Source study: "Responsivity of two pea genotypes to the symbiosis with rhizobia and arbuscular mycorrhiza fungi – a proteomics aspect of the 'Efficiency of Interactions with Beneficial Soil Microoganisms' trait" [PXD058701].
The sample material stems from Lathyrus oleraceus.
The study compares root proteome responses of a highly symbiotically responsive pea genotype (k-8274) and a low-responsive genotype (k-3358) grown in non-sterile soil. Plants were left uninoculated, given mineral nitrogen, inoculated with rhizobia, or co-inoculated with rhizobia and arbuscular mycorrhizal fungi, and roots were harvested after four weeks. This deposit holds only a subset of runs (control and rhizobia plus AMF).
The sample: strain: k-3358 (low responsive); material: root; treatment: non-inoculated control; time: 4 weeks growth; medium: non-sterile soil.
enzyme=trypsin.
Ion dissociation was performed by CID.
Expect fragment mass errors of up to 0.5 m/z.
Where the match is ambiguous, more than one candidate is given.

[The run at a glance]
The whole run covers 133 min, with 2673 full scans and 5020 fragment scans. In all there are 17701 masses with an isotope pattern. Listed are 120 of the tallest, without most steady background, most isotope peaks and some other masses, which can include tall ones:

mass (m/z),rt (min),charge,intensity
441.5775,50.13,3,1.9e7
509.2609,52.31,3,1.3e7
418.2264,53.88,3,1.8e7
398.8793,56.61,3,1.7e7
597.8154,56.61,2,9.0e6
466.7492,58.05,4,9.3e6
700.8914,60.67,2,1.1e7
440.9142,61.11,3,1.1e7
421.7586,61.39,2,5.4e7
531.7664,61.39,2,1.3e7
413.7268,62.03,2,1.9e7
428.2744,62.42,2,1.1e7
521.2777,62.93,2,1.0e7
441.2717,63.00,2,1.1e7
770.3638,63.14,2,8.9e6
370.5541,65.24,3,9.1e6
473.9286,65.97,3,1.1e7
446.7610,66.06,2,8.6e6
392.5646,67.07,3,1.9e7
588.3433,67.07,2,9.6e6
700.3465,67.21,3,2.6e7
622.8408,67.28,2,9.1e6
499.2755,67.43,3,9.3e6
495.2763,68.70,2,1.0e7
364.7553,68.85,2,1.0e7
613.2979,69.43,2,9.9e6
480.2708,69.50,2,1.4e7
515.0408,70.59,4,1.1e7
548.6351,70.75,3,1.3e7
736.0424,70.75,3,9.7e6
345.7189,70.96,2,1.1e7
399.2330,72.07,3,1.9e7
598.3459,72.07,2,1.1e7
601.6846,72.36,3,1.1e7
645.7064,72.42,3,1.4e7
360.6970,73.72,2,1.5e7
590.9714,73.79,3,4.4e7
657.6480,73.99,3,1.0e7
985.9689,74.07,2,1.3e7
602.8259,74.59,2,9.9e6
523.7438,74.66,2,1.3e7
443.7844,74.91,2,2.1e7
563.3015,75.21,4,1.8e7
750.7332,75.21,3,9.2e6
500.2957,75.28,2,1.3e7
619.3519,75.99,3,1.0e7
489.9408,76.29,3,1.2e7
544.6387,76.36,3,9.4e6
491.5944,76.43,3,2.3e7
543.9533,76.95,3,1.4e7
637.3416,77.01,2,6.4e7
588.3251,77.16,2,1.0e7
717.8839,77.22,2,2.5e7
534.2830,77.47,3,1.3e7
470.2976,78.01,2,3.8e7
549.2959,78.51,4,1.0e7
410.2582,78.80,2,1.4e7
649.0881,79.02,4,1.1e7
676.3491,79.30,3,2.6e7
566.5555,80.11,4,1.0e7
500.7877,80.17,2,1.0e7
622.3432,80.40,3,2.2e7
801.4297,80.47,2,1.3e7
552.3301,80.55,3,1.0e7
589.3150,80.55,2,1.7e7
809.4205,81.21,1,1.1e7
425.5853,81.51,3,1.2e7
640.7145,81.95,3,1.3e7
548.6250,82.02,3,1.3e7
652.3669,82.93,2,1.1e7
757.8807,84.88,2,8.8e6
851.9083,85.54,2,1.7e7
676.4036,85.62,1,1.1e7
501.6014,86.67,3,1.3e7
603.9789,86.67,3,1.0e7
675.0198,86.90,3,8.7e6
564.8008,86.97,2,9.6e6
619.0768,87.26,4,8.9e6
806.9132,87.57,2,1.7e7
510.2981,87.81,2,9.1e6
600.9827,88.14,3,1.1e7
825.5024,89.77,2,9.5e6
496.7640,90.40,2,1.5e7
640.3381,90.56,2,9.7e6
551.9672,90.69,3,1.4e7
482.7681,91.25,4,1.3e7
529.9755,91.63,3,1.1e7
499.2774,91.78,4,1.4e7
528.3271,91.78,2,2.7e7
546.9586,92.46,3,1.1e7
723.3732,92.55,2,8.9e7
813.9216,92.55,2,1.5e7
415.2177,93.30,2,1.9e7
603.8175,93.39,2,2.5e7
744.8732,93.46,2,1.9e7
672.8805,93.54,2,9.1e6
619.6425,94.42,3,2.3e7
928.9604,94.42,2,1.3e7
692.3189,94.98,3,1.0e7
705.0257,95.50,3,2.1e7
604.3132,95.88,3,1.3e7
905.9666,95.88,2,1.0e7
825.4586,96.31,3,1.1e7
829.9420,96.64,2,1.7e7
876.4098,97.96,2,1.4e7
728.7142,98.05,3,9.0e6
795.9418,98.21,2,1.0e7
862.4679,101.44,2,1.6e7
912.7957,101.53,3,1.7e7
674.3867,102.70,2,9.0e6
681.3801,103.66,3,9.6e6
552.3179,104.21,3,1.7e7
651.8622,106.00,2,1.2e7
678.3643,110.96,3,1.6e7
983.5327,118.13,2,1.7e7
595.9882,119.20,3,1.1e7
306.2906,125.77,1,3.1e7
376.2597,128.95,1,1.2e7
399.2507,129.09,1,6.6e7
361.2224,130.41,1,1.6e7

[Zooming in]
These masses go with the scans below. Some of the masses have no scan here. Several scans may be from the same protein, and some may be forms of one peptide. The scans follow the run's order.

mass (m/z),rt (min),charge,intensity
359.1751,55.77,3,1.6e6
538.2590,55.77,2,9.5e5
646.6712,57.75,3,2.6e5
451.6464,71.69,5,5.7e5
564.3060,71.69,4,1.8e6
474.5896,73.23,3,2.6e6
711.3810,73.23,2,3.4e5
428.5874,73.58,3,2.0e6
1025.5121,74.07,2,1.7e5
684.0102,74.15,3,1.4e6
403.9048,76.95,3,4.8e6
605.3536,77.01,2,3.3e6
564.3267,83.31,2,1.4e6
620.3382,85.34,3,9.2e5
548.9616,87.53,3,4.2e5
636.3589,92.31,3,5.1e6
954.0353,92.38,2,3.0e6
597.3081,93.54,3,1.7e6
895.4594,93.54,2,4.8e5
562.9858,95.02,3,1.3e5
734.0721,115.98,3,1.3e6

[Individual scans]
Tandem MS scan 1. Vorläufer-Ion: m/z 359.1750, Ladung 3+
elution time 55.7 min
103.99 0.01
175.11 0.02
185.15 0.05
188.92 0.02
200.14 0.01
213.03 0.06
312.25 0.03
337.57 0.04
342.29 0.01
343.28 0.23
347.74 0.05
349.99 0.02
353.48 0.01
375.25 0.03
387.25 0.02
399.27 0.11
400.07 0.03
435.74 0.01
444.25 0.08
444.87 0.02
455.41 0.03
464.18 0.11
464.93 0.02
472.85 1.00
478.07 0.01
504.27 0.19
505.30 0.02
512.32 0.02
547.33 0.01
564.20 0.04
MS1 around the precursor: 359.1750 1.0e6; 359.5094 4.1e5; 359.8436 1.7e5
Peak assignments: 312.25: y2 +HR; 399.27: y3 +S; 512.32: y4 +L; 387.25: y6++ +FN; 444.25: y7++ +N; 472.85: y8++ +G; 564.20: b5; 464.18: y8-NH3++ or y8-H2O++
Possible peptides: {"MGNFNLSHR": "very high, 99%"}
From: 12-oxophytodienoate reductase 11 (PsOPR5, Q76FR9)

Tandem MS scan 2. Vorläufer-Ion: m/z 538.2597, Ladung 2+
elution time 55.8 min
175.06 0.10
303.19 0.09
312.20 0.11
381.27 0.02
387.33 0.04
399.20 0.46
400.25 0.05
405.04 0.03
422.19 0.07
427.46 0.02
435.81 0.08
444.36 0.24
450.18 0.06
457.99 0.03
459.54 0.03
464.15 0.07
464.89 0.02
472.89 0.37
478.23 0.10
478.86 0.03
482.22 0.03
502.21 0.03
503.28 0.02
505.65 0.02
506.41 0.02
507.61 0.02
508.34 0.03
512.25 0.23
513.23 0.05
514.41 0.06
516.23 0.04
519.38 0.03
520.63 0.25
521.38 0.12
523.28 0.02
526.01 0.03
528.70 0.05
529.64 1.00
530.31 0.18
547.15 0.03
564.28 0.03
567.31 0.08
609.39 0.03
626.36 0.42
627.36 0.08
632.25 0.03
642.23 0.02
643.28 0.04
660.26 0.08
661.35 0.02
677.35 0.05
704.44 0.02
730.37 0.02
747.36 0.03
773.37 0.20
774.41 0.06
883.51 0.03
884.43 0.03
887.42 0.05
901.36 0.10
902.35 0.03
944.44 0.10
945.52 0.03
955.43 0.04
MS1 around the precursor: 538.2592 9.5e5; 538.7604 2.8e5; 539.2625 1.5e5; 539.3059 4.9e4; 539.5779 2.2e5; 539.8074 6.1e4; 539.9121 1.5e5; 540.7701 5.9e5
Same neutral mass as scan 1, in a different charge state and at about the same time. Recurring here: scan 1's b5, y2, y3, y4, y7++ and y8++.
Peak assignments: 175.06: y1 +R; 312.20: y2 +H; 399.20: y3 +S; 512.25: y4 +L; 626.36: y5 +N; 773.37: y6 +F; 887.42: y7 +N; 444.36: y7++; 944.44: y8 +G; 472.89: y8++; 303.19: b3 +MGN; 450.18: b4 +F; 564.28: b5 +N; 677.35: b6 +L; 901.36: b8 +SH; 381.27: y3-H2O; 609.39: y5-NH3; 547.15: b5-NH3; 660.26: b6-NH3; 747.36: b7-NH3; 422.19: a4; 529.64: precursor-H2O++; 400.25: y3 M+1; 513.23: y4 M+1; 627.36: y5 M+1; 661.35: b6-NH3 M+1; 774.41: y6 M+1; 902.35: b8 M+1; 945.52: y8 M+1
Possible peptides: {"MGNFNLSHR": "very high, 99%"}
From: 12-oxophytodienoate reductase 11 (PsOPR5, Q76FR9)

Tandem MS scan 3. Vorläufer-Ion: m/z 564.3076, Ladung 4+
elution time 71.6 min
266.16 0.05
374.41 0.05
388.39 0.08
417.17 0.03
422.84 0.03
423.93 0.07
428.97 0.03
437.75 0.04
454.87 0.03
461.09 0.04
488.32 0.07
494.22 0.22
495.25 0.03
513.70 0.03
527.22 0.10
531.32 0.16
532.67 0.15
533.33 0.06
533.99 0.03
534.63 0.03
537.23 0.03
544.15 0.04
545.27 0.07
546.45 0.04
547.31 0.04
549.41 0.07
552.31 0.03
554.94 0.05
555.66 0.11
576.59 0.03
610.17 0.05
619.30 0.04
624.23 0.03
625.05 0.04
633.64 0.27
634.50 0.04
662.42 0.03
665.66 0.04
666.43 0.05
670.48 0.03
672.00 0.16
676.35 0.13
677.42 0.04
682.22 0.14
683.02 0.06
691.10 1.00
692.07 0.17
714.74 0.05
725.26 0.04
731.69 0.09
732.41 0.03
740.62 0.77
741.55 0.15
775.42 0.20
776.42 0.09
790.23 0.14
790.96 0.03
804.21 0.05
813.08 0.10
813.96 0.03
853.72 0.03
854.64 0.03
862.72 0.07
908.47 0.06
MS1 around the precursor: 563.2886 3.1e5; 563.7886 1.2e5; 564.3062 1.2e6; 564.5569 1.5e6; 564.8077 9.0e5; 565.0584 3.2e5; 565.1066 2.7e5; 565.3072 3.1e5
Peak assignments: 531.32: y4; 633.64: y11++; 691.10: y12++ +D; 740.62: y13++ +V; 494.22: y13+++; 790.23: y14++ +V; 527.22: y14+++; 672.00: y18+++; 547.31: b5; 676.35: b6 +E; 775.42: b7 +V; 813.08: b15++; 677.42: b6 M+1; 776.42: b7 M+1
Possible peptides: {"IKSAFEVVDNSPHSLVPMRK": "very high, 99%"}
From: 12-oxophytodienoate reductase 11 (PsOPR5, Q76FR9)

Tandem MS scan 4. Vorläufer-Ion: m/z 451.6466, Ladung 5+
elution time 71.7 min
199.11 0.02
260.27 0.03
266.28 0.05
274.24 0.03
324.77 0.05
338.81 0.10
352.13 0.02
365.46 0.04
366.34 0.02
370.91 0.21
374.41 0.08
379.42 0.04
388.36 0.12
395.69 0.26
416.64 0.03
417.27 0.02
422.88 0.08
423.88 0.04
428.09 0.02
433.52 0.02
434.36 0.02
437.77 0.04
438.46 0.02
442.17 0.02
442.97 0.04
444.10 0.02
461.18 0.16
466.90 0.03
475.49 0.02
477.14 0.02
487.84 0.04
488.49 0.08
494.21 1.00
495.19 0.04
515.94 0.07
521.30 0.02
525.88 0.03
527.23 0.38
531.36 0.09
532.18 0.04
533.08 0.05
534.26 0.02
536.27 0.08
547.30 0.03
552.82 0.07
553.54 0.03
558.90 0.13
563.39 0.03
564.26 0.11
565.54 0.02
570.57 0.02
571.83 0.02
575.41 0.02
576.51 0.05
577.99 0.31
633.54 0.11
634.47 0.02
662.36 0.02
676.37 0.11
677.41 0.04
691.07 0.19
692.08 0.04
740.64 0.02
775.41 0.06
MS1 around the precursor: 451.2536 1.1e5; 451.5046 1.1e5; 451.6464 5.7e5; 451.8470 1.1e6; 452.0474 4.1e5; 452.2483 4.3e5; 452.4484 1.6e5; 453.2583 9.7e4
The same neutral mass as scan 3, in a different charge state and at about the same time. Shared peaks include scan 3's b5, b6, b7, y4, y11++, y12++, y13+++ and y14+++.
Peak assignments: 531.36: y4; 576.51: y10++; 633.54: y11++ +N; 422.88: y11+++; 691.07: y12++ +D; 461.18: y12+++; 494.21: y13+++ +V; 527.23: y14+++ +V; 547.30: b5; 676.37: b6 +E; 338.81: b6++; 775.41: b7 +V; 388.36: b7++; 532.18: y4 M+1; 677.41: b6 M+1
Possible peptides: {"IKSAFEVVDNSPHSLVPMRK": "very high, 99%"}
From: 12-oxophytodienoate reductase 11 (PsOPR5, Q76FR9)

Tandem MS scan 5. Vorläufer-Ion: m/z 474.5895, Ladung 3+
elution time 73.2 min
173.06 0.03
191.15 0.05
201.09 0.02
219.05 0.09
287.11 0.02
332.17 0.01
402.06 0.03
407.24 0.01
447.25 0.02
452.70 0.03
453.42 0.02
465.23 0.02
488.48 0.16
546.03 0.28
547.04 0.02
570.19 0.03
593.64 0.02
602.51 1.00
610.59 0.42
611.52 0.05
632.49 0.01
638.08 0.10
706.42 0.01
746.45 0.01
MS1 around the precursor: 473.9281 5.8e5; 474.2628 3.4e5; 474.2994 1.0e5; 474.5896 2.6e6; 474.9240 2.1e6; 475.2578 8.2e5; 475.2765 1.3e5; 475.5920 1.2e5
Peak assignments: 452.70: y7++; 488.48: y8++ +A; 546.03: y9++ +D; 602.51: y10++ +L; 402.06: y10+++; 638.08: y11++ +A; 219.05: b2 +FA; 201.09: b2-H2O; 191.15: a2
Possible peptides: {"FALDAPLNKYNR": "high, 90%"}
From: 12-oxophytodienoate reductase 11 (PsOPR5, Q76FR9)

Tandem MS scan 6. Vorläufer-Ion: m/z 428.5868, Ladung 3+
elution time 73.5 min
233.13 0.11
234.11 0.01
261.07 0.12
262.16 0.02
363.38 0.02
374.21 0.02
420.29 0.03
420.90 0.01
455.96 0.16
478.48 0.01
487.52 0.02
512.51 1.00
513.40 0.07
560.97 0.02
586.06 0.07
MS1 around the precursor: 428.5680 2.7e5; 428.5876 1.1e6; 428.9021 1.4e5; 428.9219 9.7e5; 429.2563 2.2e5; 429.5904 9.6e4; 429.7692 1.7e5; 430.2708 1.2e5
Peak assignments: 420.29: y7++; 455.96: y8++ +A; 512.51: y9++ +L; 586.06: y10++ +F; 261.07: b2 +LF; 233.13: a2
Possible peptides: {"LFLANPDLPKR": "high, 85%", "LFIANPDLPKR": "very low, 15%"}
The I/L forms fit the peaks equally well.
From: 12-oxophytodienoate reductase 11 (PsOPR5, Q76FR9)

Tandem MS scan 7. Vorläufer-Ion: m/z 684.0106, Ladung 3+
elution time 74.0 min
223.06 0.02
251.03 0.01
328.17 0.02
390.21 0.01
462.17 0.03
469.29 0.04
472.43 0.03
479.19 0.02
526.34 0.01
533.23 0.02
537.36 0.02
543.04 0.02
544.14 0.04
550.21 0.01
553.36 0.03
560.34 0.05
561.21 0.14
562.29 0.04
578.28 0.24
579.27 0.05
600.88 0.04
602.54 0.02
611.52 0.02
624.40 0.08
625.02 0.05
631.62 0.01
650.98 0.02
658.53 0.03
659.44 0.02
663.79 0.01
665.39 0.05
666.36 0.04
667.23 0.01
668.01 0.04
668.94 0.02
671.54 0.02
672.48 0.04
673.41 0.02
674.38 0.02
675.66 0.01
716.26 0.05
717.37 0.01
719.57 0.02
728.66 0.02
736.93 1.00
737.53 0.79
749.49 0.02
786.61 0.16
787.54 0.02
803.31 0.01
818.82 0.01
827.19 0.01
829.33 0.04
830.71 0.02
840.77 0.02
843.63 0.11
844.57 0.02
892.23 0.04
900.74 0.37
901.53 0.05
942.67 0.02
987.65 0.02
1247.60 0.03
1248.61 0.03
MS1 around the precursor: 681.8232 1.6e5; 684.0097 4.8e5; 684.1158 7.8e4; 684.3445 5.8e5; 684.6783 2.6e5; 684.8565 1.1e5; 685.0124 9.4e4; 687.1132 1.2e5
Peak assignments: 553.36: y4; 716.26: y5 +Y; 829.33: y6 +L; 1247.60: y10; 624.40: y10++; 736.93: y12++ +PQ; 786.61: y13++ +V; 843.63: y14++ +N; 900.74: y15++ +N; 479.19: b4; 578.28: b5 +V; 668.01: b12++; 749.49: b13++ +Y; 462.17: b4-NH3; 561.21: b5-NH3; 223.06: a2; 562.29: b5-NH3 M+1; 579.27: b5 M+1; 717.37: y5 M+1; 1248.61: y10 M+1
Possible peptides: {"SYNNVPQPHAILYYSQR": "very high, 99%"}
From: 12-oxophytodienoate reductase 11 (PsOPR5, Q76FR9)

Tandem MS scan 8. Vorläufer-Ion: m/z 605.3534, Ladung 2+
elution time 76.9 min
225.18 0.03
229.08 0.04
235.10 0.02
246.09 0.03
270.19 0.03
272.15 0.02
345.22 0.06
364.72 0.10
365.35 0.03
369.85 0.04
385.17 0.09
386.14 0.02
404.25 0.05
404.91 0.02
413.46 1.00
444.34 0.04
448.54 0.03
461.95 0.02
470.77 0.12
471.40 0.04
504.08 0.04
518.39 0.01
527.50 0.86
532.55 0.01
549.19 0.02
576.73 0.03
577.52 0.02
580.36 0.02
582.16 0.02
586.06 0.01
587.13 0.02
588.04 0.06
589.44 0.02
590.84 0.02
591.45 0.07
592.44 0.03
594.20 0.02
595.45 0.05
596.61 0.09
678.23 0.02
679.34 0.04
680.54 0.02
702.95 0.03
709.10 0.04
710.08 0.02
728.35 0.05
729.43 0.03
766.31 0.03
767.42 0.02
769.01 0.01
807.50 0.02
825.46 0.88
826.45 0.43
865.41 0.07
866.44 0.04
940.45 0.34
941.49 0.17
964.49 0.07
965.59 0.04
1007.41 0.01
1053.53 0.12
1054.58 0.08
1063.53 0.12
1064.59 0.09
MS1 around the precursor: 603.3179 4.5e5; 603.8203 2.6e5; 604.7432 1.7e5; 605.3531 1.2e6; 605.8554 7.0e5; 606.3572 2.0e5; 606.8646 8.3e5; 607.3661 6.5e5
Peak assignments: 246.09: y2 +VK; 345.22: y3 +V; 444.34: y4 +V; 728.35: y6 +HF; 364.72: y6++; 825.46: y7 +P; 413.46: y7++; 940.45: y8 +D; 470.77: y8++; 1053.53: y9 +I; 527.50: y9++; 270.19: b3 +GVI; 385.17: b4 +D; 766.31: b7 +PHF; 865.41: b8 +V; 964.49: b9 +V; 1063.53: b10 +V; 229.08: y2-NH3; 596.61: precursor-H2O++; 386.14: b4 M+1; 767.42: b7 M+1; 826.45: y7 M+1; 866.44: b8 M+1; 941.49: y8 M+1; 965.59: b9 M+1; 1054.58: y9 M+1; 1064.59: b10 M+1
Possible peptides: {"GVIDPHFVVVK": "very high, 99%"}
From: Leghemoglobin Lb120-8 (Q9SAZ1)

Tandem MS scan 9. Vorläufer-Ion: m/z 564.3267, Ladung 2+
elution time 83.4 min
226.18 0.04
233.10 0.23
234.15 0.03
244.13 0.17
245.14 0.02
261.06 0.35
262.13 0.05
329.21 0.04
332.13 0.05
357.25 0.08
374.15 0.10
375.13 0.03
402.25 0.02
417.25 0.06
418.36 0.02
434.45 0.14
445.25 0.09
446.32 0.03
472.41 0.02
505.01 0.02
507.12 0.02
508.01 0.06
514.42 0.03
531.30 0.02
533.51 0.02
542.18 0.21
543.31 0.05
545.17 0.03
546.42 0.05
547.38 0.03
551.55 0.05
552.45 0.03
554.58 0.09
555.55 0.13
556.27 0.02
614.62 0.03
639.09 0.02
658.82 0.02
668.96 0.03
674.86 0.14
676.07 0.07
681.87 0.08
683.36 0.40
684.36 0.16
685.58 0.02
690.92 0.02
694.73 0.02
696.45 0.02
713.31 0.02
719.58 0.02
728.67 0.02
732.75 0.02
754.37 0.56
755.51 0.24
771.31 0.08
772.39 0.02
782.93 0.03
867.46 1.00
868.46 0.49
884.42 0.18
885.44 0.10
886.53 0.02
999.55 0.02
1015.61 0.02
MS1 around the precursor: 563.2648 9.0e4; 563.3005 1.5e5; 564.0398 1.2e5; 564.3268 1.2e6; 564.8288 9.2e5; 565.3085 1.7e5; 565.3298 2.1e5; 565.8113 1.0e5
Peak assignments: 244.13: y2 +PK; 357.25: y3 +L; 683.36: y6 +NPD; 754.37: y7 +A; 867.46: y8 +L; 434.45: y8++; 261.06: b2 +LF; 374.15: b3 +L; 445.25: b4 +A; 771.31: b7 +NPD; 884.42: b8 +L; 226.18: y2-H2O; 542.18: b5-NH3; 233.10: a2; 417.25: a4; 531.30: a5; 555.55: precursor-H2O++; 375.13: b3 M+1; 446.32: b4 M+1; 543.31: b5-NH3 M+1; 684.36: y6 M+1; 755.51: y7 M+1; 772.39: b7 M+1; 868.46: y8 M+1; 885.44: b8 M+1
Possible peptides: {"LFLANPDLPK": "high, 85%", "LFIANPDLPK": "very low, 15%"}
The I/L forms fit the peaks equally well.
From: 12-oxophytodienoate reductase 11 (PsOPR5, Q76FR9)

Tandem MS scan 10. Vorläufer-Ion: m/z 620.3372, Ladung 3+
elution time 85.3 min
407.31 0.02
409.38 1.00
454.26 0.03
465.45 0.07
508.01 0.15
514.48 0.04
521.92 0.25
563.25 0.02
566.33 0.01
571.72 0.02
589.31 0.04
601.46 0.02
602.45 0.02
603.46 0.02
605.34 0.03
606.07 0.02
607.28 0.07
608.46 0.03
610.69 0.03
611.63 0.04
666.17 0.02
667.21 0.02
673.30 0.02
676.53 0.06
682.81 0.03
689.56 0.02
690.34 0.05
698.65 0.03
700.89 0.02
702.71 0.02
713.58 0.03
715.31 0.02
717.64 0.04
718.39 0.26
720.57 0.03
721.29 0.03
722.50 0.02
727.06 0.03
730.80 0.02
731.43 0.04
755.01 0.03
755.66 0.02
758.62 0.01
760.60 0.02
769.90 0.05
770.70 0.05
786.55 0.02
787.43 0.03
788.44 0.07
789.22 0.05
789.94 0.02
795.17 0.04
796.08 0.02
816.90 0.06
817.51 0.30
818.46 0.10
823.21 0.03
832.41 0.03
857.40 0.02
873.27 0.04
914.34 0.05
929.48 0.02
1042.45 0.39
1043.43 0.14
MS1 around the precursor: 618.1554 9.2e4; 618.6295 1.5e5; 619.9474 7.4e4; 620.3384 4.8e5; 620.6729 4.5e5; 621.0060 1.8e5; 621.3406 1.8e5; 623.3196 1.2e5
Peak assignments: 508.01: y4; 817.51: y7 +PLV; 409.38: y7++; 832.41: b8; 929.48: b9 +P; 1042.45: b10 +I; 521.92: b10++; 589.31: y5-H2O; 718.39: b14-NH3++ or b14-H2O++; 818.46: y7 M+1; 1043.43: b10 M+1
Possible peptides: {"KVEMSAADPIPLVTPYK": "very high, 99%"}
From: 12-oxophytodienoate reductase 11 (PsOPR5, Q76FR9)

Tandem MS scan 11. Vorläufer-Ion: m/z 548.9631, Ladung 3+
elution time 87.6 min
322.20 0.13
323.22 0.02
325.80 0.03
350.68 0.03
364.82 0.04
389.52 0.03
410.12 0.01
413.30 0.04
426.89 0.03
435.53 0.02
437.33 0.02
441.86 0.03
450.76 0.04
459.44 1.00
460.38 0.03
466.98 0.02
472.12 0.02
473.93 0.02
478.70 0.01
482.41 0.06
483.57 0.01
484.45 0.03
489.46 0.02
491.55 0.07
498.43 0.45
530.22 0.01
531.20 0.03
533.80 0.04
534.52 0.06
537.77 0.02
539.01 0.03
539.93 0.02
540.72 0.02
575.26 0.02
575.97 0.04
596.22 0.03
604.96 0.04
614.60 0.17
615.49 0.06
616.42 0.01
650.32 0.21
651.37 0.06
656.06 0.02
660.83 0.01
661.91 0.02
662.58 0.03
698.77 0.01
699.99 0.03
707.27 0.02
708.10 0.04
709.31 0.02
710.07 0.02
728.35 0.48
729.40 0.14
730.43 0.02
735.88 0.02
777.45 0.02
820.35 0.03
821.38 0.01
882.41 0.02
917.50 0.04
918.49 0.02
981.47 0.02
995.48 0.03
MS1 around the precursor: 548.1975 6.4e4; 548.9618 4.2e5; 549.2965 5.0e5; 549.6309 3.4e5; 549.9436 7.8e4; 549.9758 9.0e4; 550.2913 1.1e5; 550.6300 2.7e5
Peak assignments: 322.20: y2 +FR; 437.33: y3 +D; 650.32: y5 +VN; 820.35: y7 +GI; 917.50: y8 +P; 459.44: y8++; 728.35: b6; 413.30: b7++ +P; 441.86: b8++ +G; 995.48: b9 +I; 498.43: b9++; 604.96: b11++ +VN; 735.88: b13++ +DF; 651.37: y5 M+1; 729.40: b6 M+1; 821.38: y7 M+1; 918.49: y8 M+1
Possible peptides: {"LRTDEIPGIVNDFR": "very high, 99%"}
From: a variant or close relative of 12-oxophytodienoate reductase 11 (PsOPR5, Q76FR9)

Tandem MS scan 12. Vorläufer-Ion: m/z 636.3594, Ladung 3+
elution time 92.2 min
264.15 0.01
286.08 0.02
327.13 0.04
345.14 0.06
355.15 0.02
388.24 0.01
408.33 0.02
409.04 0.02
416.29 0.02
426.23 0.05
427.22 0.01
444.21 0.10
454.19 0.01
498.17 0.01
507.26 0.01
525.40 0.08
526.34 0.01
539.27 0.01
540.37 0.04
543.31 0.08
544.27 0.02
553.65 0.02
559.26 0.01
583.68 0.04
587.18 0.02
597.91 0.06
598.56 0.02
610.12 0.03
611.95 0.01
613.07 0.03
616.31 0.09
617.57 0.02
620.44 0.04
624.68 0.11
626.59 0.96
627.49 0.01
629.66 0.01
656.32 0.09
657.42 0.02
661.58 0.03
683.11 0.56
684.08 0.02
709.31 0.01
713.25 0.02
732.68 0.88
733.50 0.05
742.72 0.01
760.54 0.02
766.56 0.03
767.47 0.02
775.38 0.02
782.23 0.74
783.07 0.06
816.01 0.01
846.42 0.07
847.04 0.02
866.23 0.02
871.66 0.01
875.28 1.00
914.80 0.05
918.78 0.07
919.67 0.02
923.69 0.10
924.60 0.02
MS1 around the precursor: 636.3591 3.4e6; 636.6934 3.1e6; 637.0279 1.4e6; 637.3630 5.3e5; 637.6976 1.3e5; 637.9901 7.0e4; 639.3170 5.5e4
Peak assignments: 525.40: y4; 766.56: y7 +GAI; 540.37: y10++ +VTL; 597.91: y11++ +D; 626.59: y12++ +G; 683.11: y13++ +L; 732.68: y14++ +V; 782.23: y15++ +V; 846.42: y16++ +E; 875.28: y17++ +G; 345.14: b4; 444.21: b5 +V; 543.31: b6 +V; 656.32: b7 +L; 713.25: b8 +G; 620.44: y5-H2O; 327.13: b4-H2O; 426.23: b5-H2O; 427.22: b5-H2O M+1; 526.34: y4 M+1; 544.27: b6 M+1; 657.42: b7 M+1; 767.47: y7 M+1
Possible peptides: {"ASGEVVLGDVTLGAIHIQK": "very high, 99%"}
From: Leghemoglobin Lb120-8 (Q9SAZ1)

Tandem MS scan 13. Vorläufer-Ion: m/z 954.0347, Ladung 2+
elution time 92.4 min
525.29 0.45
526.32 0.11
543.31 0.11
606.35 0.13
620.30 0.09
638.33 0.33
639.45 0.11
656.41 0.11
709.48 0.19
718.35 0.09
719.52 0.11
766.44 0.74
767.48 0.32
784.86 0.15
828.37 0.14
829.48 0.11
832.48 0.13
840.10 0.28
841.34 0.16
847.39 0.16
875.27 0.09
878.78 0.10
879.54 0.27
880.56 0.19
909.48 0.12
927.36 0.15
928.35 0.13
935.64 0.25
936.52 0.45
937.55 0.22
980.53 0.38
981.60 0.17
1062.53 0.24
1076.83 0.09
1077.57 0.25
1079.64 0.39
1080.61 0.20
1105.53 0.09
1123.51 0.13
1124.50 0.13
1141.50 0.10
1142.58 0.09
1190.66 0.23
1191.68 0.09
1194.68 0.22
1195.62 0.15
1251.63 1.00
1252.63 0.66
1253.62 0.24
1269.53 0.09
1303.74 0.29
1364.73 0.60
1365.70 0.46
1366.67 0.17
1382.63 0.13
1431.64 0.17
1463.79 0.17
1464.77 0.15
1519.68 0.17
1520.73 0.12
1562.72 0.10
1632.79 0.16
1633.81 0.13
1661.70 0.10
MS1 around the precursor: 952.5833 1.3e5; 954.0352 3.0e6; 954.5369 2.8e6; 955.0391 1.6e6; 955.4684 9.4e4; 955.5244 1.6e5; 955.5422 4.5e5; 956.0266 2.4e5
The same neutral mass as scan 12, in a different charge state and at about the same time. Recurring here: that scan's b6, b7, y4, y7 and y17++.
Peak assignments: 525.29: y4; 709.48: y6 +AI; 766.44: y7 +G; 879.54: y8 +L; 980.53: y9 +T; 1079.64: y10 +V; 1194.68: y11 +D; 1251.63: y12 +G; 1364.73: y13 +L; 1463.79: y14 +V; 875.27: y17++ +GEV; 543.31: b6; 656.41: b7 +L; 828.37: b9 +GD; 927.36: b10 +V; 1141.50: b12 +TL; 1269.53: b14 +GA; 1382.63: b15 +I; 1519.68: b16 +H; 1632.79: b17 +I; 620.30: y5-H2O; 909.48: b10-H2O; 1123.51: b12-H2O; 638.33: y5 or b7-H2O; 526.32: y4 M+1; 767.48: y7 M+1; 880.56: y8 M+1; 981.60: y9 M+1; 1080.61: y10 M+1; 1195.62: y11 M+1; 1252.63: y12 M+1; 1365.70: y13 M+1; 1464.77: y14 M+1; 1520.73: b16 M+1; 1633.81: b17 M+1
Possible peptides: {"ASGEVVLGDVTLGAIHIQK": "very high, 99%"}
From: Leghemoglobin Lb120-8 (Q9SAZ1)

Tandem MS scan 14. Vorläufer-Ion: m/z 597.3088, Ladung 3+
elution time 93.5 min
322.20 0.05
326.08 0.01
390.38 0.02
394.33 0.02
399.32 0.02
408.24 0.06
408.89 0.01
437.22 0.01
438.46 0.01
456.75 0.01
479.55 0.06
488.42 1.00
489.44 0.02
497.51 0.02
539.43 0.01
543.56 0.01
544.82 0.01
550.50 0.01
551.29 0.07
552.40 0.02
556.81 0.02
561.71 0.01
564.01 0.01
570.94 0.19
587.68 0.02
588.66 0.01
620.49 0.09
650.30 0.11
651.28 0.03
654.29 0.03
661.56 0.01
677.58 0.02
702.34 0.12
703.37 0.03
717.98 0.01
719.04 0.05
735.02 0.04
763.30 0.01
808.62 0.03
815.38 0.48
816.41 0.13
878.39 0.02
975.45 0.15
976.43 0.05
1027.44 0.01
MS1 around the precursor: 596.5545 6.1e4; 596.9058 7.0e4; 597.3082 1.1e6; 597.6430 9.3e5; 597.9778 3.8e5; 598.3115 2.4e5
Peak assignments: 322.20: y2 +FR; 551.29: y4 +ND; 650.30: y5 +V; 878.39: y7 +DI; 975.45: y8 +P; 488.42: y8++; 702.34: b6; 815.38: b7 +I; 408.24: b7++; 570.94: b10++ +PDI; 620.49: b11++ +V; 677.58: b12++ +N; 735.02: b13++ +D; 552.40: y4 M+1; 651.28: y5 M+1; 703.37: b6 M+1; 816.41: b7 M+1; 976.43: y8 M+1
Possible peptides: {"RLSTDEIPDIVNDFR": "very high, 99%"}
From: 12-oxophytodienoate reductase 11 (PsOPR5, Q76FR9)

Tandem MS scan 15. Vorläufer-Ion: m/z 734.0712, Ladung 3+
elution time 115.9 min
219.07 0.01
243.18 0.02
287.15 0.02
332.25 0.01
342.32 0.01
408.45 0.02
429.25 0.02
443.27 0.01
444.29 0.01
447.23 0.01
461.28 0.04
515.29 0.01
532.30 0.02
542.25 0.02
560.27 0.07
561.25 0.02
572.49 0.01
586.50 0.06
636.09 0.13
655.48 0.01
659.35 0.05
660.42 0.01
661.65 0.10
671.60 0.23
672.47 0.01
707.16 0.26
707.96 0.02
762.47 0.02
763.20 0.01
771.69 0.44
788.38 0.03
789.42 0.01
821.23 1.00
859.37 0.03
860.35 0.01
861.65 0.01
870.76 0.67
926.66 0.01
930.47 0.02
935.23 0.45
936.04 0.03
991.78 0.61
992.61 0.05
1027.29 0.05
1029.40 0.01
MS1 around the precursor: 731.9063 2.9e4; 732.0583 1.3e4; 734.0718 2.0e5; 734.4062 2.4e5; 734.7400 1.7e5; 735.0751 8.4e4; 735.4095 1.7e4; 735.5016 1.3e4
Peak assignments: 287.15: y5++; 408.45: y8++ +GAD; 586.50: y11++ +NEI; 636.09: y12++ +V; 671.60: y13++ +A; 707.16: y14++ +A; 771.69: y15++ +E; 821.23: y16++ +V; 870.76: y17++ +V; 935.23: y18++ +E; 991.78: y19++ +L; 661.65: y19+++; 1027.29: y20++ +A; 461.28: b4; 560.27: b5 +V; 659.35: b6 +V; 788.38: b7 +E; 859.37: b8 +A; 930.47: b9 +A; 542.25: b5-H2O; 532.30: a5; 561.25: b5 M+1; 660.42: b6 M+1; 789.42: b7 M+1; 860.35: b8 M+1
Possible peptides: {"FALEVVEAAVNEIGADKVGIR": "very high, 99%"}
From: 12-oxophytodienoate reductase 11 (PsOPR5, Q76FR9)

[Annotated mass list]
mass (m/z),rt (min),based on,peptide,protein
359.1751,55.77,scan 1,MGNFNLSHR,PsOPR5
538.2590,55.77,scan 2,MGNFNLSHR,PsOPR5
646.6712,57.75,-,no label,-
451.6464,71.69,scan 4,IKSAFEVVDNSPHSLVPMRK,PsOPR5
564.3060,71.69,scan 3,IKSAFEVVDNSPHSLVPMRK,PsOPR5
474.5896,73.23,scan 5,FALDAPLNKYNR,PsOPR5
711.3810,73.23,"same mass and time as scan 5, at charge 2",FALDAPLNKYNR,PsOPR5
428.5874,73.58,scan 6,LFLANPDLPKR,PsOPR5
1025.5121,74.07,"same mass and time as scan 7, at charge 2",SYNNVPQPHAILYYSQR,PsOPR5
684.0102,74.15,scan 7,SYNNVPQPHAILYYSQR,PsOPR5
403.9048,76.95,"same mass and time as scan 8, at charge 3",GVIDPHFVVVK,Leghemoglobin Lb120-8 (Q9SAZ1)
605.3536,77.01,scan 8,GVIDPHFVVVK,Leghemoglobin Lb120-8 (Q9SAZ1)
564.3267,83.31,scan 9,LFLANPDLPK,PsOPR5
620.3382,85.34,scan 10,KVEMSAADPIPLVTPYK,PsOPR5
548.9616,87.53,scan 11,LRTDEIPGIVNDFR,a variant or close relative of PsOPR5
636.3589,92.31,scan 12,ASGEVVLGDVTLGAIHIQK,Leghemoglobin Lb120-8 (Q9SAZ1)
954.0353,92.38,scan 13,ASGEVVLGDVTLGAIHIQK,Leghemoglobin Lb120-8 (Q9SAZ1)
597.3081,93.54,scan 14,RLSTDEIPDIVNDFR,PsOPR5
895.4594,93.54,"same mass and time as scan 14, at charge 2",RLSTDEIPDIVNDFR,PsOPR5
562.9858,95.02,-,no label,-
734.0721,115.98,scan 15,FALEVVEAAVNEIGADKVGIR,PsOPR5

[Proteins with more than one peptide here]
- Scans 1, 2, 3, 4, 5, 6, 7, 9, 10, 11, 14 and 15: 10 peptides of 12-oxophytodienoate reductase 11 (PsOPR5, Q76FR9) or of its close relatives.
- Scans 8, 12 and 13: 2 peptides of Leghemoglobin Lb120-8 (Q9SAZ1). These scans cover residues 78-107 of its 146 residues.